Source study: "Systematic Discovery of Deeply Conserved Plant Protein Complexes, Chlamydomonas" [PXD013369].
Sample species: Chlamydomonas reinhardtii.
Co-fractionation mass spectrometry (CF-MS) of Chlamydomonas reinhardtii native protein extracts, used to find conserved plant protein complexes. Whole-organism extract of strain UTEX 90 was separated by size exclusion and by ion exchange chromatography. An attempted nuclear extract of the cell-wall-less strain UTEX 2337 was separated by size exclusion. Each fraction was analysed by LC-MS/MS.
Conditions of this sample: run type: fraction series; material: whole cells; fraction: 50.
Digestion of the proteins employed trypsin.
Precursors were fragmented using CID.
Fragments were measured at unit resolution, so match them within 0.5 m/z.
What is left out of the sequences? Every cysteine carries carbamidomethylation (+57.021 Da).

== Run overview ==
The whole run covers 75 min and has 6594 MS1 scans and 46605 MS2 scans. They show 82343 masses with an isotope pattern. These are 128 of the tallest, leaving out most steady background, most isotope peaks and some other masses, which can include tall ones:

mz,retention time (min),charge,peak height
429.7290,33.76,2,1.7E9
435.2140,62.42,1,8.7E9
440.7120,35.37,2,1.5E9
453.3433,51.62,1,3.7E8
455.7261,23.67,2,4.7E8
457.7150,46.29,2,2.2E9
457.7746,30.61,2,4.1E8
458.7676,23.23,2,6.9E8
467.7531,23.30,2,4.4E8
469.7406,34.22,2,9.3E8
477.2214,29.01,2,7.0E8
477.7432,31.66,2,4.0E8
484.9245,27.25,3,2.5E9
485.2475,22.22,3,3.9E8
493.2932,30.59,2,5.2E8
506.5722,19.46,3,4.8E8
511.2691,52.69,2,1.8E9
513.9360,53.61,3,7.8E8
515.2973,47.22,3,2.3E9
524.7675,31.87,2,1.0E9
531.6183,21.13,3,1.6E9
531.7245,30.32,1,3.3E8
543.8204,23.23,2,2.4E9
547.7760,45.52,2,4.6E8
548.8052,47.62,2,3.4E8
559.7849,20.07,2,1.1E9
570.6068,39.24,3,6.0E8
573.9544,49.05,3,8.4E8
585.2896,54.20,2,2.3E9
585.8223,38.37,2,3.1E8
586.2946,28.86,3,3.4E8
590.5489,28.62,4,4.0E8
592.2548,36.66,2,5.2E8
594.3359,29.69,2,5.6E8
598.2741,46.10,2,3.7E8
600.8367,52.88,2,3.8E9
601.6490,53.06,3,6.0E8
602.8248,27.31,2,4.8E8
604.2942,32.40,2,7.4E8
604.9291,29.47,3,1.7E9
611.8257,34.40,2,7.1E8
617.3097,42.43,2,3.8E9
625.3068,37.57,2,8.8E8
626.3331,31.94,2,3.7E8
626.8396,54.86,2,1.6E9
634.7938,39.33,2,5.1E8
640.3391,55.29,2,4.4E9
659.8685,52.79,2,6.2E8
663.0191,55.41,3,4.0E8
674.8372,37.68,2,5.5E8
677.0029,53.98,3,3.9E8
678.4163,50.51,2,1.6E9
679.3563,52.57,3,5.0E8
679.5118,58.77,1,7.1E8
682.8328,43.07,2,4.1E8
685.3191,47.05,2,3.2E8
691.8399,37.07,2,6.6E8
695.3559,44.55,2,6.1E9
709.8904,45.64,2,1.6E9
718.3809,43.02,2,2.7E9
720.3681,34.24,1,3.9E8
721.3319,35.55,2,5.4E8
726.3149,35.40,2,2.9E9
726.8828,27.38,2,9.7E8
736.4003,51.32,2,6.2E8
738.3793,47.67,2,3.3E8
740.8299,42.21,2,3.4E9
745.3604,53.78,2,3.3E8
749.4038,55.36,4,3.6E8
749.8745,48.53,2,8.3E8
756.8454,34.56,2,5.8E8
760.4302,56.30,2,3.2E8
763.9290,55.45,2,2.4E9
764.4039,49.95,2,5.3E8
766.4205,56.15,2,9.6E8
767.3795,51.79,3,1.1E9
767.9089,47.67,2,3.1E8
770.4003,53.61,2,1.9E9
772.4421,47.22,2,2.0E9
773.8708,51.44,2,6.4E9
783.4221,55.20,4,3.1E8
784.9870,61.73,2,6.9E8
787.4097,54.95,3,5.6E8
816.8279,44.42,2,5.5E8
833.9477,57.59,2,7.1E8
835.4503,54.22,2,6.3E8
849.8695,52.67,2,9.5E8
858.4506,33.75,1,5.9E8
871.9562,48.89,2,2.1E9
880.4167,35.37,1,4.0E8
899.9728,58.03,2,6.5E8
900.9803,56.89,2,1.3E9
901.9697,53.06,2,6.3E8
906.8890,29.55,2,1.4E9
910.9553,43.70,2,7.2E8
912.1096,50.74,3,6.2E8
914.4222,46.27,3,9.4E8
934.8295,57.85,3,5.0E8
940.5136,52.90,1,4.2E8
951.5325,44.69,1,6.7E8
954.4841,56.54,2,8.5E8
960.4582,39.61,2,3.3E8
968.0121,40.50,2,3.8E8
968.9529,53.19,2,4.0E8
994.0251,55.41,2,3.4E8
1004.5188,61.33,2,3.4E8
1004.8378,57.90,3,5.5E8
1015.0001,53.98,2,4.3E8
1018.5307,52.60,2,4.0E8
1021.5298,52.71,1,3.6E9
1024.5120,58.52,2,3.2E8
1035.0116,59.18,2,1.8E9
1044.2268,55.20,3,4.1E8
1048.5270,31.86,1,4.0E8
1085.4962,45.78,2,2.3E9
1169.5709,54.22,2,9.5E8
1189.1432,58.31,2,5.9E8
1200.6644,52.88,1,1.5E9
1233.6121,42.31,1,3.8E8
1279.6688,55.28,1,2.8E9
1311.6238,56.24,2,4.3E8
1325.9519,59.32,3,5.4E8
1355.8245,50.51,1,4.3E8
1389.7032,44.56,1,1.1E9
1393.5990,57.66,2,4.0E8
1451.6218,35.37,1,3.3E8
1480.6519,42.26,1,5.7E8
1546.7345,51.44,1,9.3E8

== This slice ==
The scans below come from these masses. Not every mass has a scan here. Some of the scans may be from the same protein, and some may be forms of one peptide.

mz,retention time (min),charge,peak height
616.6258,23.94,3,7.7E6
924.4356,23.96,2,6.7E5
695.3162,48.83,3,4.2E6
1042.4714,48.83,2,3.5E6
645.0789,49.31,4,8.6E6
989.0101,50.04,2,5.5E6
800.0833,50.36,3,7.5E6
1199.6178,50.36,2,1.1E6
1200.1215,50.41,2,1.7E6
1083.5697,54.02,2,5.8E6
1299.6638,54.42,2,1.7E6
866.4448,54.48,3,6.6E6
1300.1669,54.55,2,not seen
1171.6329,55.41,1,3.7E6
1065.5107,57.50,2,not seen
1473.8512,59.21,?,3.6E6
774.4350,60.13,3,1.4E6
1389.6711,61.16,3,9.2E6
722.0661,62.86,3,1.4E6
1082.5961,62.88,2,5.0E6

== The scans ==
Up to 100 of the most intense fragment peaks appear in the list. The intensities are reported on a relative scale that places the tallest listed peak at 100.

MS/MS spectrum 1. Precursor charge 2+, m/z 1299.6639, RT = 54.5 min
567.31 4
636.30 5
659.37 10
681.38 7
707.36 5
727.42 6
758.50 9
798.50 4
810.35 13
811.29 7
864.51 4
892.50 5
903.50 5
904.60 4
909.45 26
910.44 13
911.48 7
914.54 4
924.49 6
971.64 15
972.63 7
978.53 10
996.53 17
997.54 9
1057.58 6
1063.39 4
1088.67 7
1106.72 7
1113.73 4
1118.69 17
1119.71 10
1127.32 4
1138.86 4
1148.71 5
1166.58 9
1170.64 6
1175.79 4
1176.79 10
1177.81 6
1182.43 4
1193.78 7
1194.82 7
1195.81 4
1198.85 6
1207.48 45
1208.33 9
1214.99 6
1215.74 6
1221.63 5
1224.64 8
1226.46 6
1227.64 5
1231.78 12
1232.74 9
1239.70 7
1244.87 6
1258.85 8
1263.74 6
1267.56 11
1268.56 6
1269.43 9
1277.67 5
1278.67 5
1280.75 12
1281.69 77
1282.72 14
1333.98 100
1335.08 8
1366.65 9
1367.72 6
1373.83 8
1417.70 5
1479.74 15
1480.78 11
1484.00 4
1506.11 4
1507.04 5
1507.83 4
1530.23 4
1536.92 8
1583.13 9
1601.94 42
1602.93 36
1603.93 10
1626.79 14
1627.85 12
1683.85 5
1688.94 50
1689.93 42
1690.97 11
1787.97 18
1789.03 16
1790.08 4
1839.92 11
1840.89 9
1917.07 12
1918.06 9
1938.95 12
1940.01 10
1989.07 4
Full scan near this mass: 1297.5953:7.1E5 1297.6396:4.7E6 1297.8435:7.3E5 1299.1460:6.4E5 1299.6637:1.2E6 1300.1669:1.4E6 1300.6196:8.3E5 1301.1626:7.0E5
Peptide call: LAHCAGAEVSPMAALFGGVVGQEVVK with an M+1 precursor (confidence 0.99)
What each peak is: 1688.94 -> y17, 1207.48 -> y24 2+, 1689.93 -> y17 isotope, 1601.94 -> y16, 1602.93 -> y16 isotope, 909.45 -> b9, 1787.97 -> y18, 1118.69 -> y11, 996.53 -> b10, 1789.03 -> y18 isotope, 1479.74 -> b15, 971.64 -> y10, 1626.79 -> b16, 810.35 -> b8, 910.44 -> b9 isotope, 1938.95 -> b20, 1917.07 -> y19, 1231.78 -> y12, 1627.85 -> b16 isotope, 1480.78 -> b15 isotope, 1839.92 -> b19, 978.53 -> b10-H2O, 1940.01 -> b20 isotope, 659.37 -> y6, 1176.79 -> b24 2+, 1119.71 -> y11 isotope, 1840.89 -> b19 isotope, 997.54 -> b10 isotope, 1232.74 -> y12 isotope, 1366.65 -> b14, 758.50 -> y7, 1918.06 -> y19 isotope, 1224.64 -> b12, 1373.83 -> y14, 972.63 -> y10 isotope, 681.38 -> b7, 811.29 -> b8 isotope, 1367.72 -> b14 isotope, 1683.85 -> b17, 1277.67 -> b13-H2O, 914.54 -> y9

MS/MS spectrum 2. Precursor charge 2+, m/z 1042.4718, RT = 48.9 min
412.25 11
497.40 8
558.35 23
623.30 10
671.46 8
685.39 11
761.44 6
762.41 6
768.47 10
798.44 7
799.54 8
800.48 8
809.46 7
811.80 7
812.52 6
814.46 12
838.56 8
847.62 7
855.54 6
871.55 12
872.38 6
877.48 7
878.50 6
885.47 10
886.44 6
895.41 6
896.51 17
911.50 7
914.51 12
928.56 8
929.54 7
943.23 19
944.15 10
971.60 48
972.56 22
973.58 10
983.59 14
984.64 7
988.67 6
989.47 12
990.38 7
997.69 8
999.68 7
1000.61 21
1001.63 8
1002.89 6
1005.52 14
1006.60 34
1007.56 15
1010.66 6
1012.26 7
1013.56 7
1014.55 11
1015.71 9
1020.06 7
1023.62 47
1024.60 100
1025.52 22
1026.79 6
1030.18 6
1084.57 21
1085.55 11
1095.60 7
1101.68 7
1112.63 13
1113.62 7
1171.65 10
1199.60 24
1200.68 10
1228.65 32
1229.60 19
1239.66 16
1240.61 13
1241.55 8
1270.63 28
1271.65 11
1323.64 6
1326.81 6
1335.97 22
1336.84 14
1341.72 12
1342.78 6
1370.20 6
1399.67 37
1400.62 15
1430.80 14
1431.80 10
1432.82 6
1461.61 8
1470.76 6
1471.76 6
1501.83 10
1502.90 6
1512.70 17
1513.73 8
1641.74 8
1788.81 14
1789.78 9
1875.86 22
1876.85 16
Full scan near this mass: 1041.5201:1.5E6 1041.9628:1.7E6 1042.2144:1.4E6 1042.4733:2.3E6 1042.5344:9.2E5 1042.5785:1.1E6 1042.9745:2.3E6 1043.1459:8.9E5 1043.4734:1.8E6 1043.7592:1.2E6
Peptide call: AHSFEIEADTSSWGEYVR (confidence 0.99)
What each peak is: 1399.67 -> y12, 1270.63 -> y11, 1199.60 -> y10, 1875.86 -> y16, 1084.57 -> y9, 1000.61 -> b9, 1512.70 -> y13, 896.51 -> y7, 1876.85 -> y16 isotope, 1400.62 -> y12 isotope, 983.59 -> y8, 1788.81 -> y15, 814.46 -> b7, 1271.65 -> y11 isotope, 685.39 -> b6, 1085.55 -> y9 isotope, 885.47 -> b8, 623.30 -> y5, 1200.68 -> y10 isotope, 1789.78 -> y15 isotope, 1461.61 -> b13, 1641.74 -> y14, 1513.73 -> y13 isotope, 1001.63 -> b9 isotope, 809.46 -> y6, 1101.68 -> b10, 984.64 -> y8 isotope, 886.44 -> b8 isotope

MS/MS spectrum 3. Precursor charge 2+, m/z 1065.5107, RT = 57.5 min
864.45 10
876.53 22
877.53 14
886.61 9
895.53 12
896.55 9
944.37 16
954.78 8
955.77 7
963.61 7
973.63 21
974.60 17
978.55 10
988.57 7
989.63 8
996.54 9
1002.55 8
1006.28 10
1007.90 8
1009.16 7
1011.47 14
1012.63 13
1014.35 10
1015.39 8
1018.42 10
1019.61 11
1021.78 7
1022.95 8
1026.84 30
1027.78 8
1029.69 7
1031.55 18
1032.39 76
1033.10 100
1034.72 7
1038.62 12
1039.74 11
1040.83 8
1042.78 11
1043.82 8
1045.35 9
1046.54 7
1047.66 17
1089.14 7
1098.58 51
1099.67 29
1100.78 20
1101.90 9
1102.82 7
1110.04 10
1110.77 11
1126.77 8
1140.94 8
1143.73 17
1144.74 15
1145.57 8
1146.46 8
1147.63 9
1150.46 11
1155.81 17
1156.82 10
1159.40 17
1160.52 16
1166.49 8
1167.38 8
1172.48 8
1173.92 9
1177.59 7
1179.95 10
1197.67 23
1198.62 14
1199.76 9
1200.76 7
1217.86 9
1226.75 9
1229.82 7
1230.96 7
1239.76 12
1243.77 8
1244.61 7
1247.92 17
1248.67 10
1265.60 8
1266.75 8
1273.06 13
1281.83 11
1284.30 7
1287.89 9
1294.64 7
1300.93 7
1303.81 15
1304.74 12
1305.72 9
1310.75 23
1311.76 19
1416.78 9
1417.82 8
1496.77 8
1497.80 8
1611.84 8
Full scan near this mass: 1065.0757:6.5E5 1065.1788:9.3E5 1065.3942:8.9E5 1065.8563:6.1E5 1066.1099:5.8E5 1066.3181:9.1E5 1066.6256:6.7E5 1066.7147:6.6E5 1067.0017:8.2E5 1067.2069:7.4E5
Peptide call: LEFQDGELVSFSEVVGMDK with an M+1 precursor (confidence 0.90)
What each peak is: 1098.58 -> y10, 1099.67 -> y10 isotope, 1310.75 -> y12, 1197.67 -> y11, 1311.76 -> y12 isotope, 1031.55 -> b9, 1198.62 -> y11 isotope, 1011.47 -> y9, 864.45 -> y8, 1497.80 -> y14 isotope, 1611.84 -> y15, 1265.60 -> b11, 1496.77 -> y14, 1266.75 -> b11 isotope

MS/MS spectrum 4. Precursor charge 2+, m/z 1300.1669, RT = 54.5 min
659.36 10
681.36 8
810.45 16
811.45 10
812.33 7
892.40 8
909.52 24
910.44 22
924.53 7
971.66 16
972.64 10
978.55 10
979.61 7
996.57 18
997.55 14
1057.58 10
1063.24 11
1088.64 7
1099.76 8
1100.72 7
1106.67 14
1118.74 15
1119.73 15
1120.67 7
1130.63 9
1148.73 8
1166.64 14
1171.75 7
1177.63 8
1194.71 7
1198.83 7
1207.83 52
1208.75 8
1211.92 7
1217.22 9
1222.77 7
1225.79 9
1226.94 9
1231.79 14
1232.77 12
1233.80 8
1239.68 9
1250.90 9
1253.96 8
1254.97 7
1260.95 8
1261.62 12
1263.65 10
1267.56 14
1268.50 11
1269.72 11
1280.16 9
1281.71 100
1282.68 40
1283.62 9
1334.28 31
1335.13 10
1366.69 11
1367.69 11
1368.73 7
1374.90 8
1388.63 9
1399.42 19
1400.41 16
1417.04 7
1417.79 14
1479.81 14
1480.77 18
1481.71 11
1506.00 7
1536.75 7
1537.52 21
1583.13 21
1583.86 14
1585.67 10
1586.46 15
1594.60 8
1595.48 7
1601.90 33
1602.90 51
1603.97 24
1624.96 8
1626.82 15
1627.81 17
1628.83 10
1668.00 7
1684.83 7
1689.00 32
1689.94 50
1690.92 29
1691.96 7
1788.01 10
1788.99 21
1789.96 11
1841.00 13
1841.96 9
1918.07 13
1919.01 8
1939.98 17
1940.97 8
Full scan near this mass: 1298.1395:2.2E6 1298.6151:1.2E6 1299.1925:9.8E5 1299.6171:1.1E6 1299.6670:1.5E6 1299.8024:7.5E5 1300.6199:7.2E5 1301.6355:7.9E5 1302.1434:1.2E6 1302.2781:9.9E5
Peptide call: LAHCAGAEVSPMAALFGGVVGQEVVK with an M+2 precursor (confidence 0.85)
What each peak is: 1601.90 -> y16, 1689.00 -> y17, 909.52 -> b9, 996.57 -> b10, 1627.81 -> b16 isotope, 971.66 -> y10, 810.45 -> b8, 1626.82 -> b16, 1118.74 -> y11, 1479.81 -> b15, 997.55 -> b10 isotope, 1231.79 -> y12, 1232.77 -> y12 isotope, 1366.69 -> b14, 1367.69 -> b14 isotope, 972.64 -> y10 isotope, 978.55 -> b10-H2O, 1788.01 -> y18, 811.45 -> b8 isotope, 659.36 -> y6, 681.36 -> b7, 979.61 -> b10-H2O isotope

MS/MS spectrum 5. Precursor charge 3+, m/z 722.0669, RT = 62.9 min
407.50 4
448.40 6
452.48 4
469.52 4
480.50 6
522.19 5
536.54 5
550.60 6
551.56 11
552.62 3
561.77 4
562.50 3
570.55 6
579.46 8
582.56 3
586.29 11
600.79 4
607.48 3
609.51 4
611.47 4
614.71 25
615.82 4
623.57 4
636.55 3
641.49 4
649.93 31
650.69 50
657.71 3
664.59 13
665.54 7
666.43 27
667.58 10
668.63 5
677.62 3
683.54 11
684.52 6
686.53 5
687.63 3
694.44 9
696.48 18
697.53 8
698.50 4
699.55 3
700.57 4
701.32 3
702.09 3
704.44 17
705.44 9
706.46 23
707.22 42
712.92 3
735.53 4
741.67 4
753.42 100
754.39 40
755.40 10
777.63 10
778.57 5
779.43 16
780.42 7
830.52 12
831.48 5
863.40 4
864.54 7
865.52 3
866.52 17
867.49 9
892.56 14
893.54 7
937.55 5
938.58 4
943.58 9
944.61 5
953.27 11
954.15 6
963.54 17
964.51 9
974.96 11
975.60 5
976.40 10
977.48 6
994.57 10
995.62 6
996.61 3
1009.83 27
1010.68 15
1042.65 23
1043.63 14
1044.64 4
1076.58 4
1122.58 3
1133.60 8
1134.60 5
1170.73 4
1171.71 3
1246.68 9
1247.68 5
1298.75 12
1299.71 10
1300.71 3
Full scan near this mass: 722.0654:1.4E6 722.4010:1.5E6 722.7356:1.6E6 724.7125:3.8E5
Peptide call: LSQLQLFLVGAGALGCEFLK (confidence 0.99)
What each peak is: 753.42 -> y6, 754.39 -> y6 isotope, 649.93 -> b13 2+, 666.43 -> b6-NH3, 1009.83 -> b19 2+, 614.71 -> b12 2+, 706.46 -> b14 2+, 1042.65 -> b9, 696.48 -> y5, 866.52 -> y7, 1043.63 -> b9 isotope, 1298.75 -> b13, 830.52 -> b7, 683.54 -> b6, 953.27 -> b18 2+, 994.57 -> y9, 1299.71 -> b13 isotope, 667.58 -> b6-NH3 isotope, 867.49 -> y7 isotope, 943.58 -> b8, 697.53 -> y5 isotope, 995.62 -> y9 isotope, 684.52 -> b6 isotope, 944.61 -> b8 isotope, 831.48 -> b7 isotope, 937.55 -> y8, 1170.73 -> b11, 938.58 -> y8 isotope, 611.47 -> y12 2+, 1122.58 -> y11, 1171.71 -> b11 isotope

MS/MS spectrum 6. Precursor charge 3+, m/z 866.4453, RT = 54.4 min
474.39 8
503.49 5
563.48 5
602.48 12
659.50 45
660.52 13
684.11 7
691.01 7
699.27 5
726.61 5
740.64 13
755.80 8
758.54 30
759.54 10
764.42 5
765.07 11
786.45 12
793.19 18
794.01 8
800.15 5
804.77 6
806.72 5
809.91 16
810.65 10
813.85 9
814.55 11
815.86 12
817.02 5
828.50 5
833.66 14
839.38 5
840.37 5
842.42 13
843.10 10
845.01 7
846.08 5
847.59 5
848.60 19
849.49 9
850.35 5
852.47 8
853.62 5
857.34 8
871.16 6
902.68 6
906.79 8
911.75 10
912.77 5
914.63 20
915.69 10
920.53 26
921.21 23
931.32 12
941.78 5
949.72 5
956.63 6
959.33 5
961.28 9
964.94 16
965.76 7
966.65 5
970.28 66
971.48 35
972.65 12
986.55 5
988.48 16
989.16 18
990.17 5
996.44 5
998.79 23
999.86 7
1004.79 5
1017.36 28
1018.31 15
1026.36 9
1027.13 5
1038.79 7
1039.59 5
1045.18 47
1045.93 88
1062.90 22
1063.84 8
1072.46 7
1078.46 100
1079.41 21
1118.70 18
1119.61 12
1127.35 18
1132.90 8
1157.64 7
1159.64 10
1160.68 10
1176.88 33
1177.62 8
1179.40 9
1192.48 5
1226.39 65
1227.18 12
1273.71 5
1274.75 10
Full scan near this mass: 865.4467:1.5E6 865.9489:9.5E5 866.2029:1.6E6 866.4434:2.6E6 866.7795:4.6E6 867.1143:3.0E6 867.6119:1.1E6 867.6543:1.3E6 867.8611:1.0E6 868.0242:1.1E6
Peptide call: LAHCAGAEVSPMAALFGGVVGQEVVK (confidence 0.99)
What each peak is: 970.28 -> b20 2+, 1226.39 -> b25 2+, 659.50 -> y6, 1176.88 -> b24 2+, 758.54 -> y7, 920.53 -> b19 2+, 998.79 -> b21 2+, 1062.90 -> b22 2+, 914.63 -> y9, 1127.35 -> b23 2+, 1118.70 -> y11, 833.66 -> b17-H2O 2+, 842.42 -> b17 2+, 660.52 -> y6 isotope, 740.64 -> b15 2+, 1119.61 -> y11 isotope, 602.48 -> y5, 911.75 -> b19-H2O 2+, 759.54 -> y7 isotope, 915.69 -> y9 isotope, 961.28 -> b20-H2O 2+, 474.39 -> y4, 845.01 -> y17 2+, 871.16 -> b18 2+, 996.44 -> b10

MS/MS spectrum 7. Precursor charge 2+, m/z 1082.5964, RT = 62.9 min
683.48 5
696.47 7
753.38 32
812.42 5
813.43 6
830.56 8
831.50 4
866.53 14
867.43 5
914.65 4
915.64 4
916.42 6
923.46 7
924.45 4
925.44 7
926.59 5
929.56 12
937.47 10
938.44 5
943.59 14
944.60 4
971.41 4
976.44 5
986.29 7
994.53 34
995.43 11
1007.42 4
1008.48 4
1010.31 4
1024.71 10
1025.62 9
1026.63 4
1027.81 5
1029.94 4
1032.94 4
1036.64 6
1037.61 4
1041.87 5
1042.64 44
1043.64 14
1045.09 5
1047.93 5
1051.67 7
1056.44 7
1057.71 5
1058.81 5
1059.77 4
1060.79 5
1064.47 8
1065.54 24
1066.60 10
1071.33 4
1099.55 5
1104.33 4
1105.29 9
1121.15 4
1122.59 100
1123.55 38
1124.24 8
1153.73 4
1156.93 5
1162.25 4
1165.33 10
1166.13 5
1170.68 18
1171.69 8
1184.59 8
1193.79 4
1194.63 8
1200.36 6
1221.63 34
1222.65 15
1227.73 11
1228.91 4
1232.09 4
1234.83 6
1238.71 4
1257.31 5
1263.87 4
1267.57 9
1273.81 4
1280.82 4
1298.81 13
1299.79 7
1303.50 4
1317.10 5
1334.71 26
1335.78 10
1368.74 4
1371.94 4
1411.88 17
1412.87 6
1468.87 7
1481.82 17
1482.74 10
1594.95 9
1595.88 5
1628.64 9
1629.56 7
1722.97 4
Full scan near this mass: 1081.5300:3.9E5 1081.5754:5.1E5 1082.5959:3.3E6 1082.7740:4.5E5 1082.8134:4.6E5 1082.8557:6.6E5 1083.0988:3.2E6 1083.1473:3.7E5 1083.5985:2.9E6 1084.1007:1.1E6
Same neutral mass as scan 5, at another charge and at about the same time. Recurring here: scan 5's b11, b13, y5, y6, y7, y8, y9 and y11.
Peptide call: LSQLQLFLVGAGALGCEFLK (confidence 0.99)
What each peak is: 1122.59 -> y11, 1042.64 -> b9, 1123.55 -> y11 isotope, 1221.63 -> y12, 994.53 -> y9, 753.38 -> y6, 1334.71 -> y13, 1065.54 -> y10, 1170.68 -> b11, 1411.88 -> b14, 1481.82 -> y14, 1222.65 -> y12 isotope, 1043.64 -> b9 isotope, 866.53 -> y7, 943.59 -> b8, 1298.81 -> b13, 1227.73 -> b12, 995.43 -> y9 isotope, 1024.71 -> b9-H2O, 1335.78 -> y13 isotope, 937.47 -> y8, 1066.60 -> y10 isotope, 1482.74 -> y14 isotope, 1594.95 -> y15, 1171.69 -> b11 isotope, 830.56 -> b7, 696.47 -> y5, 1468.87 -> b15, 1299.79 -> b13 isotope, 1412.87 -> b14 isotope, 813.43 -> b7-NH3, 938.44 -> y8 isotope, 867.43 -> y7 isotope, 812.42 -> b7-H2O, 1595.88 -> y15 isotope, 683.48 -> b6, 944.60 -> b8 isotope, 1280.82 -> b13-H2O, 1722.97 -> y16, 1153.73 -> b11-NH3, 1228.91 -> b12 isotope, 831.50 -> b7 isotope

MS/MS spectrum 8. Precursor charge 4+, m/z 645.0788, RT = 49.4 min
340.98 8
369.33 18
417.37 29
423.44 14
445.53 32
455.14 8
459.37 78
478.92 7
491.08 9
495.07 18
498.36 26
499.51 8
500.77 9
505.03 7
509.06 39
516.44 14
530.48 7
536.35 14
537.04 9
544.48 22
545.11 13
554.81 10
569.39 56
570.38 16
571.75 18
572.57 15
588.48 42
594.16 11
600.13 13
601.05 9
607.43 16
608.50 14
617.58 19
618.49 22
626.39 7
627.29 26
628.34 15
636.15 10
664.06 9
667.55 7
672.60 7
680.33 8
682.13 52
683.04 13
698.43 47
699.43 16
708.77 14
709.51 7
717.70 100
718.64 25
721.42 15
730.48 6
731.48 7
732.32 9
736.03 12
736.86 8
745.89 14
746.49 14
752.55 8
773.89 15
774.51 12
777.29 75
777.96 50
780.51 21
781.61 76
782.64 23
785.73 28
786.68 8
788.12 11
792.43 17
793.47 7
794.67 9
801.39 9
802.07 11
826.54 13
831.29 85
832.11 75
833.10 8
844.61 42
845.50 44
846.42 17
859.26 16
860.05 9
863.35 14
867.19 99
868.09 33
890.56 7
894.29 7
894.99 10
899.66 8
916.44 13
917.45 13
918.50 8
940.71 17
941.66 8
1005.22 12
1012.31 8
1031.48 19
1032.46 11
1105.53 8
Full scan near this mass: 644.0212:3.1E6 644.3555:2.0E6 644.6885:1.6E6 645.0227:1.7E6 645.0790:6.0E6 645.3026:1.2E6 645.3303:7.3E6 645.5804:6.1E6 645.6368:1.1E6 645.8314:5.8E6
Peptide call: LDRPGQLHVAFQALDAFEAEHGR (confidence 0.99)
What each peak is: 717.70 -> b13 2+, 867.19 -> b16 2+, 831.29 -> y15 2+, 459.37 -> b8 2+, 781.61 -> y14 2+, 569.39 -> y5, 682.13 -> b12 2+, 698.43 -> y6, 845.50 -> y7, 509.06 -> b9 2+, 498.36 -> y4, 544.48 -> b10 2+, 780.51 -> b7, 1031.48 -> y9, 369.33 -> y3, 940.71 -> b17 2+, 846.42 -> y7 isotope, 699.43 -> y6 isotope, 570.38 -> y5 isotope, 745.89 -> y13 2+, 917.45 -> b8, 916.44 -> y8, 1005.22 -> b18 2+, 1032.46 -> y9 isotope, 918.50 -> b8 isotope, 899.66 -> y16 2+ or b8-H2O, 499.51 -> y4 isotope, 667.55 -> b6, 890.56 -> y16-H2O 2+, 672.60 -> y12 2+

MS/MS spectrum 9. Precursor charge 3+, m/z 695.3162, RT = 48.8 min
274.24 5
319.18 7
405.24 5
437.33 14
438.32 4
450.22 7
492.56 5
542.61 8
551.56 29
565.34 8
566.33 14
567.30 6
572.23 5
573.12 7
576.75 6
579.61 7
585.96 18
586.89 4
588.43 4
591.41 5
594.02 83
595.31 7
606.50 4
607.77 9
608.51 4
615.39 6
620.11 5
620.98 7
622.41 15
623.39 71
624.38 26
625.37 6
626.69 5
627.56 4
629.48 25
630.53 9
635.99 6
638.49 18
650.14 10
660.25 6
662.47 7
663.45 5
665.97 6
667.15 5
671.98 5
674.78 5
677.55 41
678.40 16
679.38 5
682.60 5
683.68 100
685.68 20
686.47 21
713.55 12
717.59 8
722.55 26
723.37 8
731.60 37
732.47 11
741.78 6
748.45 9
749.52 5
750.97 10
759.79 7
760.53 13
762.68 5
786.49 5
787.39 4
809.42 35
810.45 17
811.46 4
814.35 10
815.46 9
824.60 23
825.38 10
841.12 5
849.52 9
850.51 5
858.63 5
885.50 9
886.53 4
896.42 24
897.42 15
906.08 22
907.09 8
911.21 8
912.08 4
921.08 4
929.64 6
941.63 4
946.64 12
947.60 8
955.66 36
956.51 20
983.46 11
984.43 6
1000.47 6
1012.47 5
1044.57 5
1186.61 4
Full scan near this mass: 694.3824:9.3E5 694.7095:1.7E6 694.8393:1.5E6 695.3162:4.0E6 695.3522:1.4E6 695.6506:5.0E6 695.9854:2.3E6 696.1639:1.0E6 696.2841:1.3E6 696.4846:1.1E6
Same neutral mass as scan 2, in a different charge state and at about the same time. Recurring here: scan 2's b7, b8, b9, y5, y6, y7 and y8.
Peptide call: AHSFEIEADTSSWGEYVR (confidence 0.99)
What each peak is: 623.39 -> y5, 731.60 -> b13 2+, 955.66 -> b17 2+, 809.42 -> y6, 551.56 -> b10 2+, 624.38 -> y5 isotope, 722.55 -> b13-H2O 2+, 629.48 -> b12-H2O 2+, 896.42 -> y7, 824.60 -> b15 2+, 906.08 -> b16 2+, 638.49 -> b12 2+, 585.96 -> b11-H2O 2+, 810.45 -> y6 isotope, 897.42 -> y7 isotope, 566.33 -> y4, 437.33 -> y3, 946.64 -> b17-H2O 2+, 983.46 -> y8, 814.35 -> b7, 750.97 -> b14-H2O 2+, 885.50 -> b8, 567.30 -> y4 isotope, 635.99 -> y11 2+, 984.43 -> y8 isotope, 1000.47 -> b9, 274.24 -> y2, 572.23 -> b5, 886.53 -> b8 isotope, 438.32 -> y3 isotope

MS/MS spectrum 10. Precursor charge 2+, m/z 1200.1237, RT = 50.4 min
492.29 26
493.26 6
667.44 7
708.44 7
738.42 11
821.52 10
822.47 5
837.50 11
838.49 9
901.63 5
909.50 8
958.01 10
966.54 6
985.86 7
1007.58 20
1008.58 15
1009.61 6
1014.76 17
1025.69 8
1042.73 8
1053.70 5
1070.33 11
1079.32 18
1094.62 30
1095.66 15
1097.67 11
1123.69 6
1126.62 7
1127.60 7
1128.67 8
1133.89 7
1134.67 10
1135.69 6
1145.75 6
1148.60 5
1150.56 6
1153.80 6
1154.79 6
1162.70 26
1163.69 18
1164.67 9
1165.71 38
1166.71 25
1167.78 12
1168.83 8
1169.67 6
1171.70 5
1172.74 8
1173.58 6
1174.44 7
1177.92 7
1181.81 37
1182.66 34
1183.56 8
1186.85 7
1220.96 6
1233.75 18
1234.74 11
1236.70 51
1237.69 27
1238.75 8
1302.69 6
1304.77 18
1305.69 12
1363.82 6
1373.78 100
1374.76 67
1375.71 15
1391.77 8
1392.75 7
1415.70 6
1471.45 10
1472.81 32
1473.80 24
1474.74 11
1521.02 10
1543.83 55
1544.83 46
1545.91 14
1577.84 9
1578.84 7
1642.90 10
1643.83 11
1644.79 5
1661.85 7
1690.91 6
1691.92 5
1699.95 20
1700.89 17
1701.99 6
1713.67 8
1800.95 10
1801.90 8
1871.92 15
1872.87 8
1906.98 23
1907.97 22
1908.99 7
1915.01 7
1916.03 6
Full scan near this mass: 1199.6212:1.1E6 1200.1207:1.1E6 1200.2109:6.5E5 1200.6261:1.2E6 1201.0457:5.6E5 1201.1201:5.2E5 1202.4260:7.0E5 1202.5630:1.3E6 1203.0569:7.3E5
Peptide call: LQELNTGVAVHAASGELTDAFVR with an M+1 precursor (confidence 0.99)
What each peak is: 1373.78 -> y13, 1374.76 -> y13 isotope, 1543.83 -> y15, 1236.70 -> y12, 1544.83 -> y15 isotope, 1165.71 -> y11, 1472.81 -> y14, 1094.62 -> y10, 1237.69 -> y12 isotope, 492.29 -> y4, 1162.70 -> b11, 1166.71 -> y11 isotope, 1473.80 -> y14 isotope, 1906.98 -> b19, 1907.97 -> b19 isotope, 1007.58 -> y9 or b10-H2O, 1699.95 -> y17, 1079.32 -> y21 2+, 1233.75 -> b12, 1163.69 -> b11 isotope, 1304.77 -> b13, 1014.76 -> y20 2+, 1700.89 -> y17 isotope, 1095.66 -> y10 isotope, 1305.69 -> b13 isotope, 738.42 -> b7-H2O, 1234.74 -> b12 isotope, 837.50 -> b8-H2O, 1643.83 -> y16 isotope, 821.52 -> y7, 958.01 -> y19 2+, 1800.95 -> y18, 1642.90 -> y16, 1577.84 -> b16, 1801.90 -> y18 isotope, 1025.69 -> b10, 909.50 -> b9-NH3, 1391.77 -> b14, 1578.84 -> b16 isotope, 1915.01 -> y19, 1392.75 -> b14 isotope, 708.44 -> y6, 1145.75 -> b11-NH3, 1363.82 -> a14, 493.26 -> y4 isotope, 1690.91 -> b17, 1916.03 -> y19 isotope, 822.47 -> y7 isotope, 1691.92 -> b17 isotope, 1148.60 -> y11-NH3

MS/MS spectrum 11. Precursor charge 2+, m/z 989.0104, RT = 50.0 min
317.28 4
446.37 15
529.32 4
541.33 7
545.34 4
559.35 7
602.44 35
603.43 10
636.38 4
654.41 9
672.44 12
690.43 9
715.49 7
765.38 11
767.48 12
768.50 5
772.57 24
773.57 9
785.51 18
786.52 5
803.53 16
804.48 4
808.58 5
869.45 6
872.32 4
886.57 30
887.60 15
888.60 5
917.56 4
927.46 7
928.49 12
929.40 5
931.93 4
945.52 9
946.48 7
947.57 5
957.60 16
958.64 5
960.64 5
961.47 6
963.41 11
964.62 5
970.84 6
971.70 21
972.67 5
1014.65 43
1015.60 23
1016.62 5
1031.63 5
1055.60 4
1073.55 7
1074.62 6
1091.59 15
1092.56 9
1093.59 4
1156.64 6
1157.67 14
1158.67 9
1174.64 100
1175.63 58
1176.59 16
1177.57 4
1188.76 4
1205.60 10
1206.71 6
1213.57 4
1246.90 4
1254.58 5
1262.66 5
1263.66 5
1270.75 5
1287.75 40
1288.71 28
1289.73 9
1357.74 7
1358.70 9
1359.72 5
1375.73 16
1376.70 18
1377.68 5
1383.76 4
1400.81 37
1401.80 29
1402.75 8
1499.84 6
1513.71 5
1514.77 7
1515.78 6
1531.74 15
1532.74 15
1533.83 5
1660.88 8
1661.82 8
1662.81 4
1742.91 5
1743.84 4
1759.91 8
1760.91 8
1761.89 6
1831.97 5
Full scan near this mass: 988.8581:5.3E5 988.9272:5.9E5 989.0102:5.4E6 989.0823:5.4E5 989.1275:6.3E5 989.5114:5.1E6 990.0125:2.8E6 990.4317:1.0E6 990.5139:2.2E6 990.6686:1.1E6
Peptide call: MATSSVLICGANGLGVEVAK (confidence 0.99)
What each peak is: 1174.64 -> y12, 1175.63 -> y12 isotope, 1014.65 -> y11, 1287.75 -> y13, 1400.81 -> y14, 602.44 -> y6, 886.57 -> y9, 1401.80 -> y14 isotope, 1288.71 -> y13 isotope, 772.57 -> y8, 1015.60 -> y11 isotope, 785.51 -> b8-H2O, 1375.73 -> b14, 957.60 -> y10, 803.53 -> b8, 1531.74 -> b16, 1532.74 -> b16 isotope, 1091.59 -> b11, 446.37 -> y4, 887.60 -> y9 isotope, 1157.67 -> y12-NH3, 672.44 -> b7-H2O, 963.41 -> b9, 1205.60 -> b12, 603.43 -> y6 isotope, 1158.67 -> y12-NH3 isotope, 1092.56 -> b11 isotope, 1358.70 -> b14-NH3, 690.43 -> b7, 773.57 -> y8 isotope, 945.52 -> b9-H2O, 1759.91 -> b18, 1760.91 -> b18 isotope, 1661.82 -> b17 isotope, 1660.88 -> b17, 1514.77 -> b16-NH3, 559.35 -> b6-H2O, 1073.55 -> b11-H2O, 1357.74 -> b14-H2O, 715.49 -> y7, 1206.71 -> b12 isotope, 1156.64 -> y12-H2O, 1515.78 -> b16-NH3 isotope, 869.45 -> y9-NH3, 1499.84 -> y15, 958.64 -> y10 isotope, 1270.75 -> y13-NH3, 1359.72 -> b14-NH3 isotope, 1742.91 -> b18-NH3, 1262.66 -> b13, 1743.84 -> b18-NH3 isotope, 1188.76 -> b12-NH3, 1383.76 -> y14-NH3, 545.34 -> y5, 317.28 -> y3, 804.48 -> b8 isotope

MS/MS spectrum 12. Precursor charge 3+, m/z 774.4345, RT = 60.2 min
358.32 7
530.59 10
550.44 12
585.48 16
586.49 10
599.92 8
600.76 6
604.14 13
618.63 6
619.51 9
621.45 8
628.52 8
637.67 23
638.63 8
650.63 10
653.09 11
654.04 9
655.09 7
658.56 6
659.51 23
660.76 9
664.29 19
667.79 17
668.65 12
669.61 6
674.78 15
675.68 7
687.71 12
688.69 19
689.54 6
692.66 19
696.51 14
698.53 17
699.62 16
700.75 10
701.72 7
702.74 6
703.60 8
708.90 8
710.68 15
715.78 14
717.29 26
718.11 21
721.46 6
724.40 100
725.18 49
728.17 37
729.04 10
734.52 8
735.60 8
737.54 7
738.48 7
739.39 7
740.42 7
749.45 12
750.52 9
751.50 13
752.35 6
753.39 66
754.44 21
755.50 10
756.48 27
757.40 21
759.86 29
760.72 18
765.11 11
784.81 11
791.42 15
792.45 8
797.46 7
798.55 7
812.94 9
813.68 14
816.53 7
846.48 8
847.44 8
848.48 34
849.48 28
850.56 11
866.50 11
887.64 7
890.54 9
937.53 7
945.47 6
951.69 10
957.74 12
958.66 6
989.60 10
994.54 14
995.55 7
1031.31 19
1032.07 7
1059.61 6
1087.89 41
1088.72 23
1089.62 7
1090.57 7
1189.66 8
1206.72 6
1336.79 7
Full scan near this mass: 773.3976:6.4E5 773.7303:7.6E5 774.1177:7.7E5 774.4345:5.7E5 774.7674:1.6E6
Peptide call: RLSQLQLFLVGAGALGCEFLK with an M+1 precursor (confidence 0.99)
What each peak is: 753.39 -> y6, 1087.89 -> b20 2+, 728.17 -> b14 2+, 848.48 -> y7-H2O, 754.44 -> y6 isotope, 692.66 -> b13 2+, 1031.31 -> b19 2+, 664.29 -> b12 2+, 667.79 -> y13 2+, 696.51 -> y5, 994.54 -> y9, 550.44 -> b9 2+, 957.74 -> b18 2+, 866.50 -> y7, 784.81 -> b15 2+, 619.51 -> b11-H2O 2+, 812.94 -> b16 2+, 628.52 -> b11 2+, 599.92 -> b10 2+, 995.55 -> y9 isotope, 937.53 -> y8

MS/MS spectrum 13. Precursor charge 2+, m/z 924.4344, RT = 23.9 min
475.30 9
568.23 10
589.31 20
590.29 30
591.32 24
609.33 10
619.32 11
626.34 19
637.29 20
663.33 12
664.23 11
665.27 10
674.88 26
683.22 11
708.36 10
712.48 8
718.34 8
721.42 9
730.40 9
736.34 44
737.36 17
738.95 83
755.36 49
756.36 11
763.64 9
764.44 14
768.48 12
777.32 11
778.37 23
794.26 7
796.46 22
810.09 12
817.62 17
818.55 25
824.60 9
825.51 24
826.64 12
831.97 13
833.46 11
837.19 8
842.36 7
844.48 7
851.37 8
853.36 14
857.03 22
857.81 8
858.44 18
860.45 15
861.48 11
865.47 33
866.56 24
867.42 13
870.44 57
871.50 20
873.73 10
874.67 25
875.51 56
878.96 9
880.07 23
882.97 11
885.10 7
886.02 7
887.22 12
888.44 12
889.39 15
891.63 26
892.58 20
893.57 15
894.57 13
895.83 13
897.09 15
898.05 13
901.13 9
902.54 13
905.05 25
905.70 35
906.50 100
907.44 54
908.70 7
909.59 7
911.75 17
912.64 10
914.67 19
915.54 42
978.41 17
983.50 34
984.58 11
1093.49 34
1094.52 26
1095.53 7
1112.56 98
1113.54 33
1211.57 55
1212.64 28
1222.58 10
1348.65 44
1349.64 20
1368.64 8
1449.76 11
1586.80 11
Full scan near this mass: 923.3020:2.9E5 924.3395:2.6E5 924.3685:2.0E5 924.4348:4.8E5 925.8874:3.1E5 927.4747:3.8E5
Peptide call: GGAADGAHVEIDENLHSR (confidence 0.99)
What each peak is: 1112.56 -> y9, 738.95 -> y13 2+, 870.44 -> y7, 1211.57 -> y10, 755.36 -> y6, 1348.65 -> y11, 736.34 -> b9, 915.54 -> parent-H2O 2+, 983.50 -> y8, 1093.49 -> b12, 865.47 -> b10, 1113.54 -> y9 isotope, 1212.64 -> y10 isotope, 674.88 -> y11 2+, 796.46 -> y14 2+, 1349.64 -> y11 isotope, 637.29 -> b8, 871.50 -> y7 isotope, 626.34 -> y5, 978.41 -> b11, 853.36 -> y7-NH3, 831.97 -> y15 2+, 1449.76 -> b15, 984.58 -> y8 isotope, 619.32 -> b8-H2O, 756.36 -> y6 isotope, 1586.80 -> b16, 1222.58 -> b13, 609.33 -> y5-NH3 or a8, 708.36 -> a9, 718.34 -> b9-H2O

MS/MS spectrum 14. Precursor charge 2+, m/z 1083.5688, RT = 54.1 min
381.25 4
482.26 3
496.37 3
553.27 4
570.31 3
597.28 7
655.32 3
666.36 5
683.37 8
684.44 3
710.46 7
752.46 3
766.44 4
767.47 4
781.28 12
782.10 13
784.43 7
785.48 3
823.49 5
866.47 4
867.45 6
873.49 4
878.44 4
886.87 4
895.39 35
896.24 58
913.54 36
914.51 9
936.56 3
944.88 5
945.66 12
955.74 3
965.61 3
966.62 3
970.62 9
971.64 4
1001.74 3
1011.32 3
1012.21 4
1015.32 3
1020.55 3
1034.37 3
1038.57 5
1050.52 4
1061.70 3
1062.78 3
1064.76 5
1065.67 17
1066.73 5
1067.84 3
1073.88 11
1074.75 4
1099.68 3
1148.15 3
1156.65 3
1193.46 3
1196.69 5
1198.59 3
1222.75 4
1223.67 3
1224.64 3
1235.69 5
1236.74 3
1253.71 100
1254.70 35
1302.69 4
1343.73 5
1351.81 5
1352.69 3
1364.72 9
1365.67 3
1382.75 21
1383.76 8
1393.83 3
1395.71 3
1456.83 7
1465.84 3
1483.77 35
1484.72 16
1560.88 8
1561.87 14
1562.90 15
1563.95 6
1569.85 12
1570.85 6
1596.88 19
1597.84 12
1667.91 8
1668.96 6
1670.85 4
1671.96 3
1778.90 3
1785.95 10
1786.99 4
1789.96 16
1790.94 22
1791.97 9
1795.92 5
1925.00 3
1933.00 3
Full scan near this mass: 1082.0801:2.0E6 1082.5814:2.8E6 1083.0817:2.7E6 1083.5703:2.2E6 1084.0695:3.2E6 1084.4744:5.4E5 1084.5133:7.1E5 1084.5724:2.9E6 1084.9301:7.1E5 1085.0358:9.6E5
Peptide call: KLEQALTEPGEFLLTDFSK (confidence 0.99)
What each peak is: 1253.71 -> y11, 913.54 -> b8, 1483.77 -> y13, 895.39 -> b8-H2O, 1254.70 -> y11 isotope, 1382.75 -> y12, 1596.88 -> y14, 1484.72 -> y13 isotope, 1597.84 -> y14 isotope, 1569.85 -> b14, 1785.95 -> b16, 970.62 -> y8, 1364.72 -> y12-H2O, 914.51 -> b8 isotope, 1667.91 -> y15, 683.37 -> b6, 1383.76 -> y12 isotope, 784.43 -> b7, 710.46 -> y6, 597.28 -> y5, 1456.83 -> b13, 1668.96 -> y15 isotope, 1570.85 -> b14 isotope, 1235.69 -> y11-H2O, 1196.69 -> b11, 823.49 -> y7, 666.36 -> b6-NH3, 1795.92 -> y16, 1343.73 -> b12, 553.27 -> b5-NH3, 971.64 -> y8 isotope, 767.47 -> b7-NH3, 766.44 -> b7-H2O, 1670.85 -> b15, 1786.99 -> b16 isotope, 381.25 -> y3, 1050.52 -> b10-NH3, 1671.96 -> b15 isotope, 496.37 -> y4, 1156.65 -> y10, 785.48 -> b7 isotope, 1778.90 -> y16-NH3, 482.26 -> b4-NH3, 1465.84 -> y13-H2O, 570.31 -> b5, 684.44 -> b6 isotope, 1099.68 -> y9, 1925.00 -> y17, 1933.00 -> b17

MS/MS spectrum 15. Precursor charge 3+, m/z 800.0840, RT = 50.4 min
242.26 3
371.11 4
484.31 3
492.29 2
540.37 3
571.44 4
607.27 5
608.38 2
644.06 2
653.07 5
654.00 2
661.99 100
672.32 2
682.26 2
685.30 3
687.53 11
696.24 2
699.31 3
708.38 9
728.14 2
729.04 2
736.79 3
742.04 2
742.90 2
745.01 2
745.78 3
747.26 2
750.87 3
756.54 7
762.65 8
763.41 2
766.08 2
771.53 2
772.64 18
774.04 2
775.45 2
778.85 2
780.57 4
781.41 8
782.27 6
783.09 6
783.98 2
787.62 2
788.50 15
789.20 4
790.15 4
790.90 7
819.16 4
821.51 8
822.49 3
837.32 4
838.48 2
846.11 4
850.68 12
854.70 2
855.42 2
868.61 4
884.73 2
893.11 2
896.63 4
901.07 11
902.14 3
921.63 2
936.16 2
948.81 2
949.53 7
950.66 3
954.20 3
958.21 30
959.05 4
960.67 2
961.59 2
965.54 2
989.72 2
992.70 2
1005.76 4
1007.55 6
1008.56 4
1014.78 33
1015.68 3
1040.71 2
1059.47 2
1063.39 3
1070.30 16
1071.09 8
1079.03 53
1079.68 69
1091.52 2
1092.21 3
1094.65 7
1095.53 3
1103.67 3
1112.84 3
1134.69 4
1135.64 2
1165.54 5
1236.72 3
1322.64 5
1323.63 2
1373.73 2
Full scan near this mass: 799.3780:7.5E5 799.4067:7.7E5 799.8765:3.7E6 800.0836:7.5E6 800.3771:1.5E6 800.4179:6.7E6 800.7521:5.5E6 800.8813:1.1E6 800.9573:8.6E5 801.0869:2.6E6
Peptide call: LQELNTGVAVHAASGELTDAFVR (confidence 0.99)
What each peak is: 1079.03 -> y21 2+, 1014.78 -> y20 2+, 958.21 -> y19 2+, 772.64 -> y15 2+, 1070.30 -> y21-H2O 2+, 850.68 -> y17 2+, 901.07 -> y18 2+, 687.53 -> y13 2+ or b14-H2O 2+, 708.38 -> y6, 821.51 -> y7, 1094.65 -> y10, 607.27 -> y5, 653.07 -> b13 2+, 1165.54 -> y11, 846.11 -> b17 2+, 896.63 -> b18 2+, 484.31 -> b4, 1095.53 -> y10 isotope, 822.49 -> y7 isotope, 954.20 -> b19 2+, 699.31 -> b6, 242.26 -> b2, 1236.72 -> y12, 492.29 -> y4, 855.42 -> b8

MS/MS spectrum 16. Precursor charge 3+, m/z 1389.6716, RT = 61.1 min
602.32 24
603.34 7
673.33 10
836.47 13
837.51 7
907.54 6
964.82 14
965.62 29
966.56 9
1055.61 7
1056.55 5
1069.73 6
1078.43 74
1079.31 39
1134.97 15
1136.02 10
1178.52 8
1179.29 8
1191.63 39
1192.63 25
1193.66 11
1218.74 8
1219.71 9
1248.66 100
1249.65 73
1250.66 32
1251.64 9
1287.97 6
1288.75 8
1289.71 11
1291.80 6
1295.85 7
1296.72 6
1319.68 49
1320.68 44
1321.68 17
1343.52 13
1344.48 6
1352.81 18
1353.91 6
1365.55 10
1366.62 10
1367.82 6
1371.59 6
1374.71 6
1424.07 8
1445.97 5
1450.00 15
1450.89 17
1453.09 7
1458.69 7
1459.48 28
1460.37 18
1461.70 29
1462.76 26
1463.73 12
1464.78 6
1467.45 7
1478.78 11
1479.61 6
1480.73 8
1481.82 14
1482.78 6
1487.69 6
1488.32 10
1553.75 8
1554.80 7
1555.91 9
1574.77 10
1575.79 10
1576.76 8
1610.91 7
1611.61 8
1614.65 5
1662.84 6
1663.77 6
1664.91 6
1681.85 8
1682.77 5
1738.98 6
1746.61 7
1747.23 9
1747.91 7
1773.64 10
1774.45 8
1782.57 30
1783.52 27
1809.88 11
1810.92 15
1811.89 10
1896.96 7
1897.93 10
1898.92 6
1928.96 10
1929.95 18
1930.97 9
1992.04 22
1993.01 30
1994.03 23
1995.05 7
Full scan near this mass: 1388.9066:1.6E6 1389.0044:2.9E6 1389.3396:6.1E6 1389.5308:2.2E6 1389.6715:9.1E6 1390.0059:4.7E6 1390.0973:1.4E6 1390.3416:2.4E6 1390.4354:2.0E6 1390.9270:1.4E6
Peptide call: FHPVFQWLYFDSLESLPEPEQLAAAGPEEYAPLGCR with an M+3 precursor (confidence 0.65); else FHPVFQWLYFDSLESLPEPEQ[Deamidated]LAAAGPEEYAPLGCR with an M+2 precursor (confidence 0.15); else FHPVFQ[Deamidated]WLYFDSLESLPEPEQLAAAGPEEYAPLGCR with an M+2 precursor (confidence 0.15)
Deamidation and a 13C precursor both add about 1 Da.
What each peak is (top candidate): 1248.66 -> y11, 1078.43 -> y20 2+, 1249.65 -> y11 isotope, 1319.68 -> y12, 1320.68 -> y12 isotope, 1191.63 -> y10, 1993.01 -> b16-NH3, 965.62 -> y8, 1461.70 -> y14, 1192.63 -> y10 isotope, 602.32 -> y5, 1994.03 -> b16-NH3 isotope, 1992.04 -> b16-H2O, 1810.92 -> b14 isotope, 1450.00 -> b25-H2O 2+, 1134.97 -> y21 2+, 836.47 -> y7, 1809.88 -> b14, 1928.96 -> y18, 673.33 -> y6, 1575.79 -> y15 isotope, 1574.77 -> y15, 966.56 -> y8 isotope, 1218.74 -> b9, 1480.73 -> b11, 1055.61 -> b8, 1458.69 -> b25 2+, 837.51 -> y7 isotope, 1295.85 -> b21 2+, 1746.61 -> b30 2+, 603.34 -> y5 isotope, 1896.96 -> b15, 1662.84 -> b13-H2O, 1056.55 -> b8 isotope

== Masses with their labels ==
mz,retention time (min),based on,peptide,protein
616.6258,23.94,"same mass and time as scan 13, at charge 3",GGAADGAHVEIDENLHSR,E1 ubiquitin-activating enzyme (A8J1C1)
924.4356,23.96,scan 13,GGAADGAHVEIDENLHSR,E1 ubiquitin-activating enzyme (A8J1C1)
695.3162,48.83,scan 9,AHSFEIEADTSSWGEYVR,E1 ubiquitin-activating enzyme (A8J1C1)
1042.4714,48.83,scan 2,AHSFEIEADTSSWGEYVR,E1 ubiquitin-activating enzyme (A8J1C1)
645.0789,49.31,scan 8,LDRPGQLHVAFQALDAFEAEHGR,E1 ubiquitin-activating enzyme (A8J1C1)
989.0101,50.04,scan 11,MATSSVLICGANGLGVEVAK,E1 ubiquitin-activating enzyme (A8J1C1)
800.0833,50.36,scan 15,LQELNTGVAVHAASGELTDAFVR,E1 ubiquitin-activating enzyme (A8J1C1)
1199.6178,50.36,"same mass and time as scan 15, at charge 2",LQELNTGVAVHAASGELTDAFVR,E1 ubiquitin-activating enzyme (A8J1C1)
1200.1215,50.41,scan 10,LQELNTGVAVHAASGELTDAFVR with an M+1 precursor,E1 ubiquitin-activating enzyme (A8J1C1)
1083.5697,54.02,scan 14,KLEQALTEPGEFLLTDFSK,E1 ubiquitin-activating enzyme (A8J1C1)
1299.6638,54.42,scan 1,LAHCAGAEVSPMAALFGGVVGQEVVK with an M+1 precursor,E1 ubiquitin-activating enzyme (A8J1C1)
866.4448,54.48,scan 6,LAHCAGAEVSPMAALFGGVVGQEVVK,E1 ubiquitin-activating enzyme (A8J1C1)
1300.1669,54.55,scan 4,LAHCAGAEVSPMAALFGGVVGQEVVK with an M+2 precursor,E1 ubiquitin-activating enzyme (A8J1C1)
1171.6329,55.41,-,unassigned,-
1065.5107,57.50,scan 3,LEFQDGELVSFSEVVGMDK with an M+1 precursor,E1 ubiquitin-activating enzyme (A8J1C1)
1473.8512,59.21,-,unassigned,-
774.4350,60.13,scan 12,RLSQLQLFLVGAGALGCEFLK with an M+1 precursor,E1 ubiquitin-activating enzyme (A8J1C1)
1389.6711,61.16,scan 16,FHPVFQWLYFDSLESLPEPEQLAAAGPEEYAPLGCR with an M+3 precursor (uncertain),E1 ubiquitin-activating enzyme (A8J1C1)
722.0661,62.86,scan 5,LSQLQLFLVGAGALGCEFLK,E1 ubiquitin-activating enzyme (A8J1C1)
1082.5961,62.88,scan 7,LSQLQLFLVGAGALGCEFLK,E1 ubiquitin-activating enzyme (A8J1C1)

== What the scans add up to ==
- Scans 1, 2, 3, 4, 5, 6, 7, 8, 9, 10, 11, 12, 13, 14, 15 and 16: 11 peptides of E1 ubiquitin-activating enzyme (CHLRE_09g386400v5, A8J1C1). These scans cover residues 26-43, 56-75, 121-143, 226-244, 258-275, 292-333, 376-401, 407-442 and 457-477 of its 1061 residues.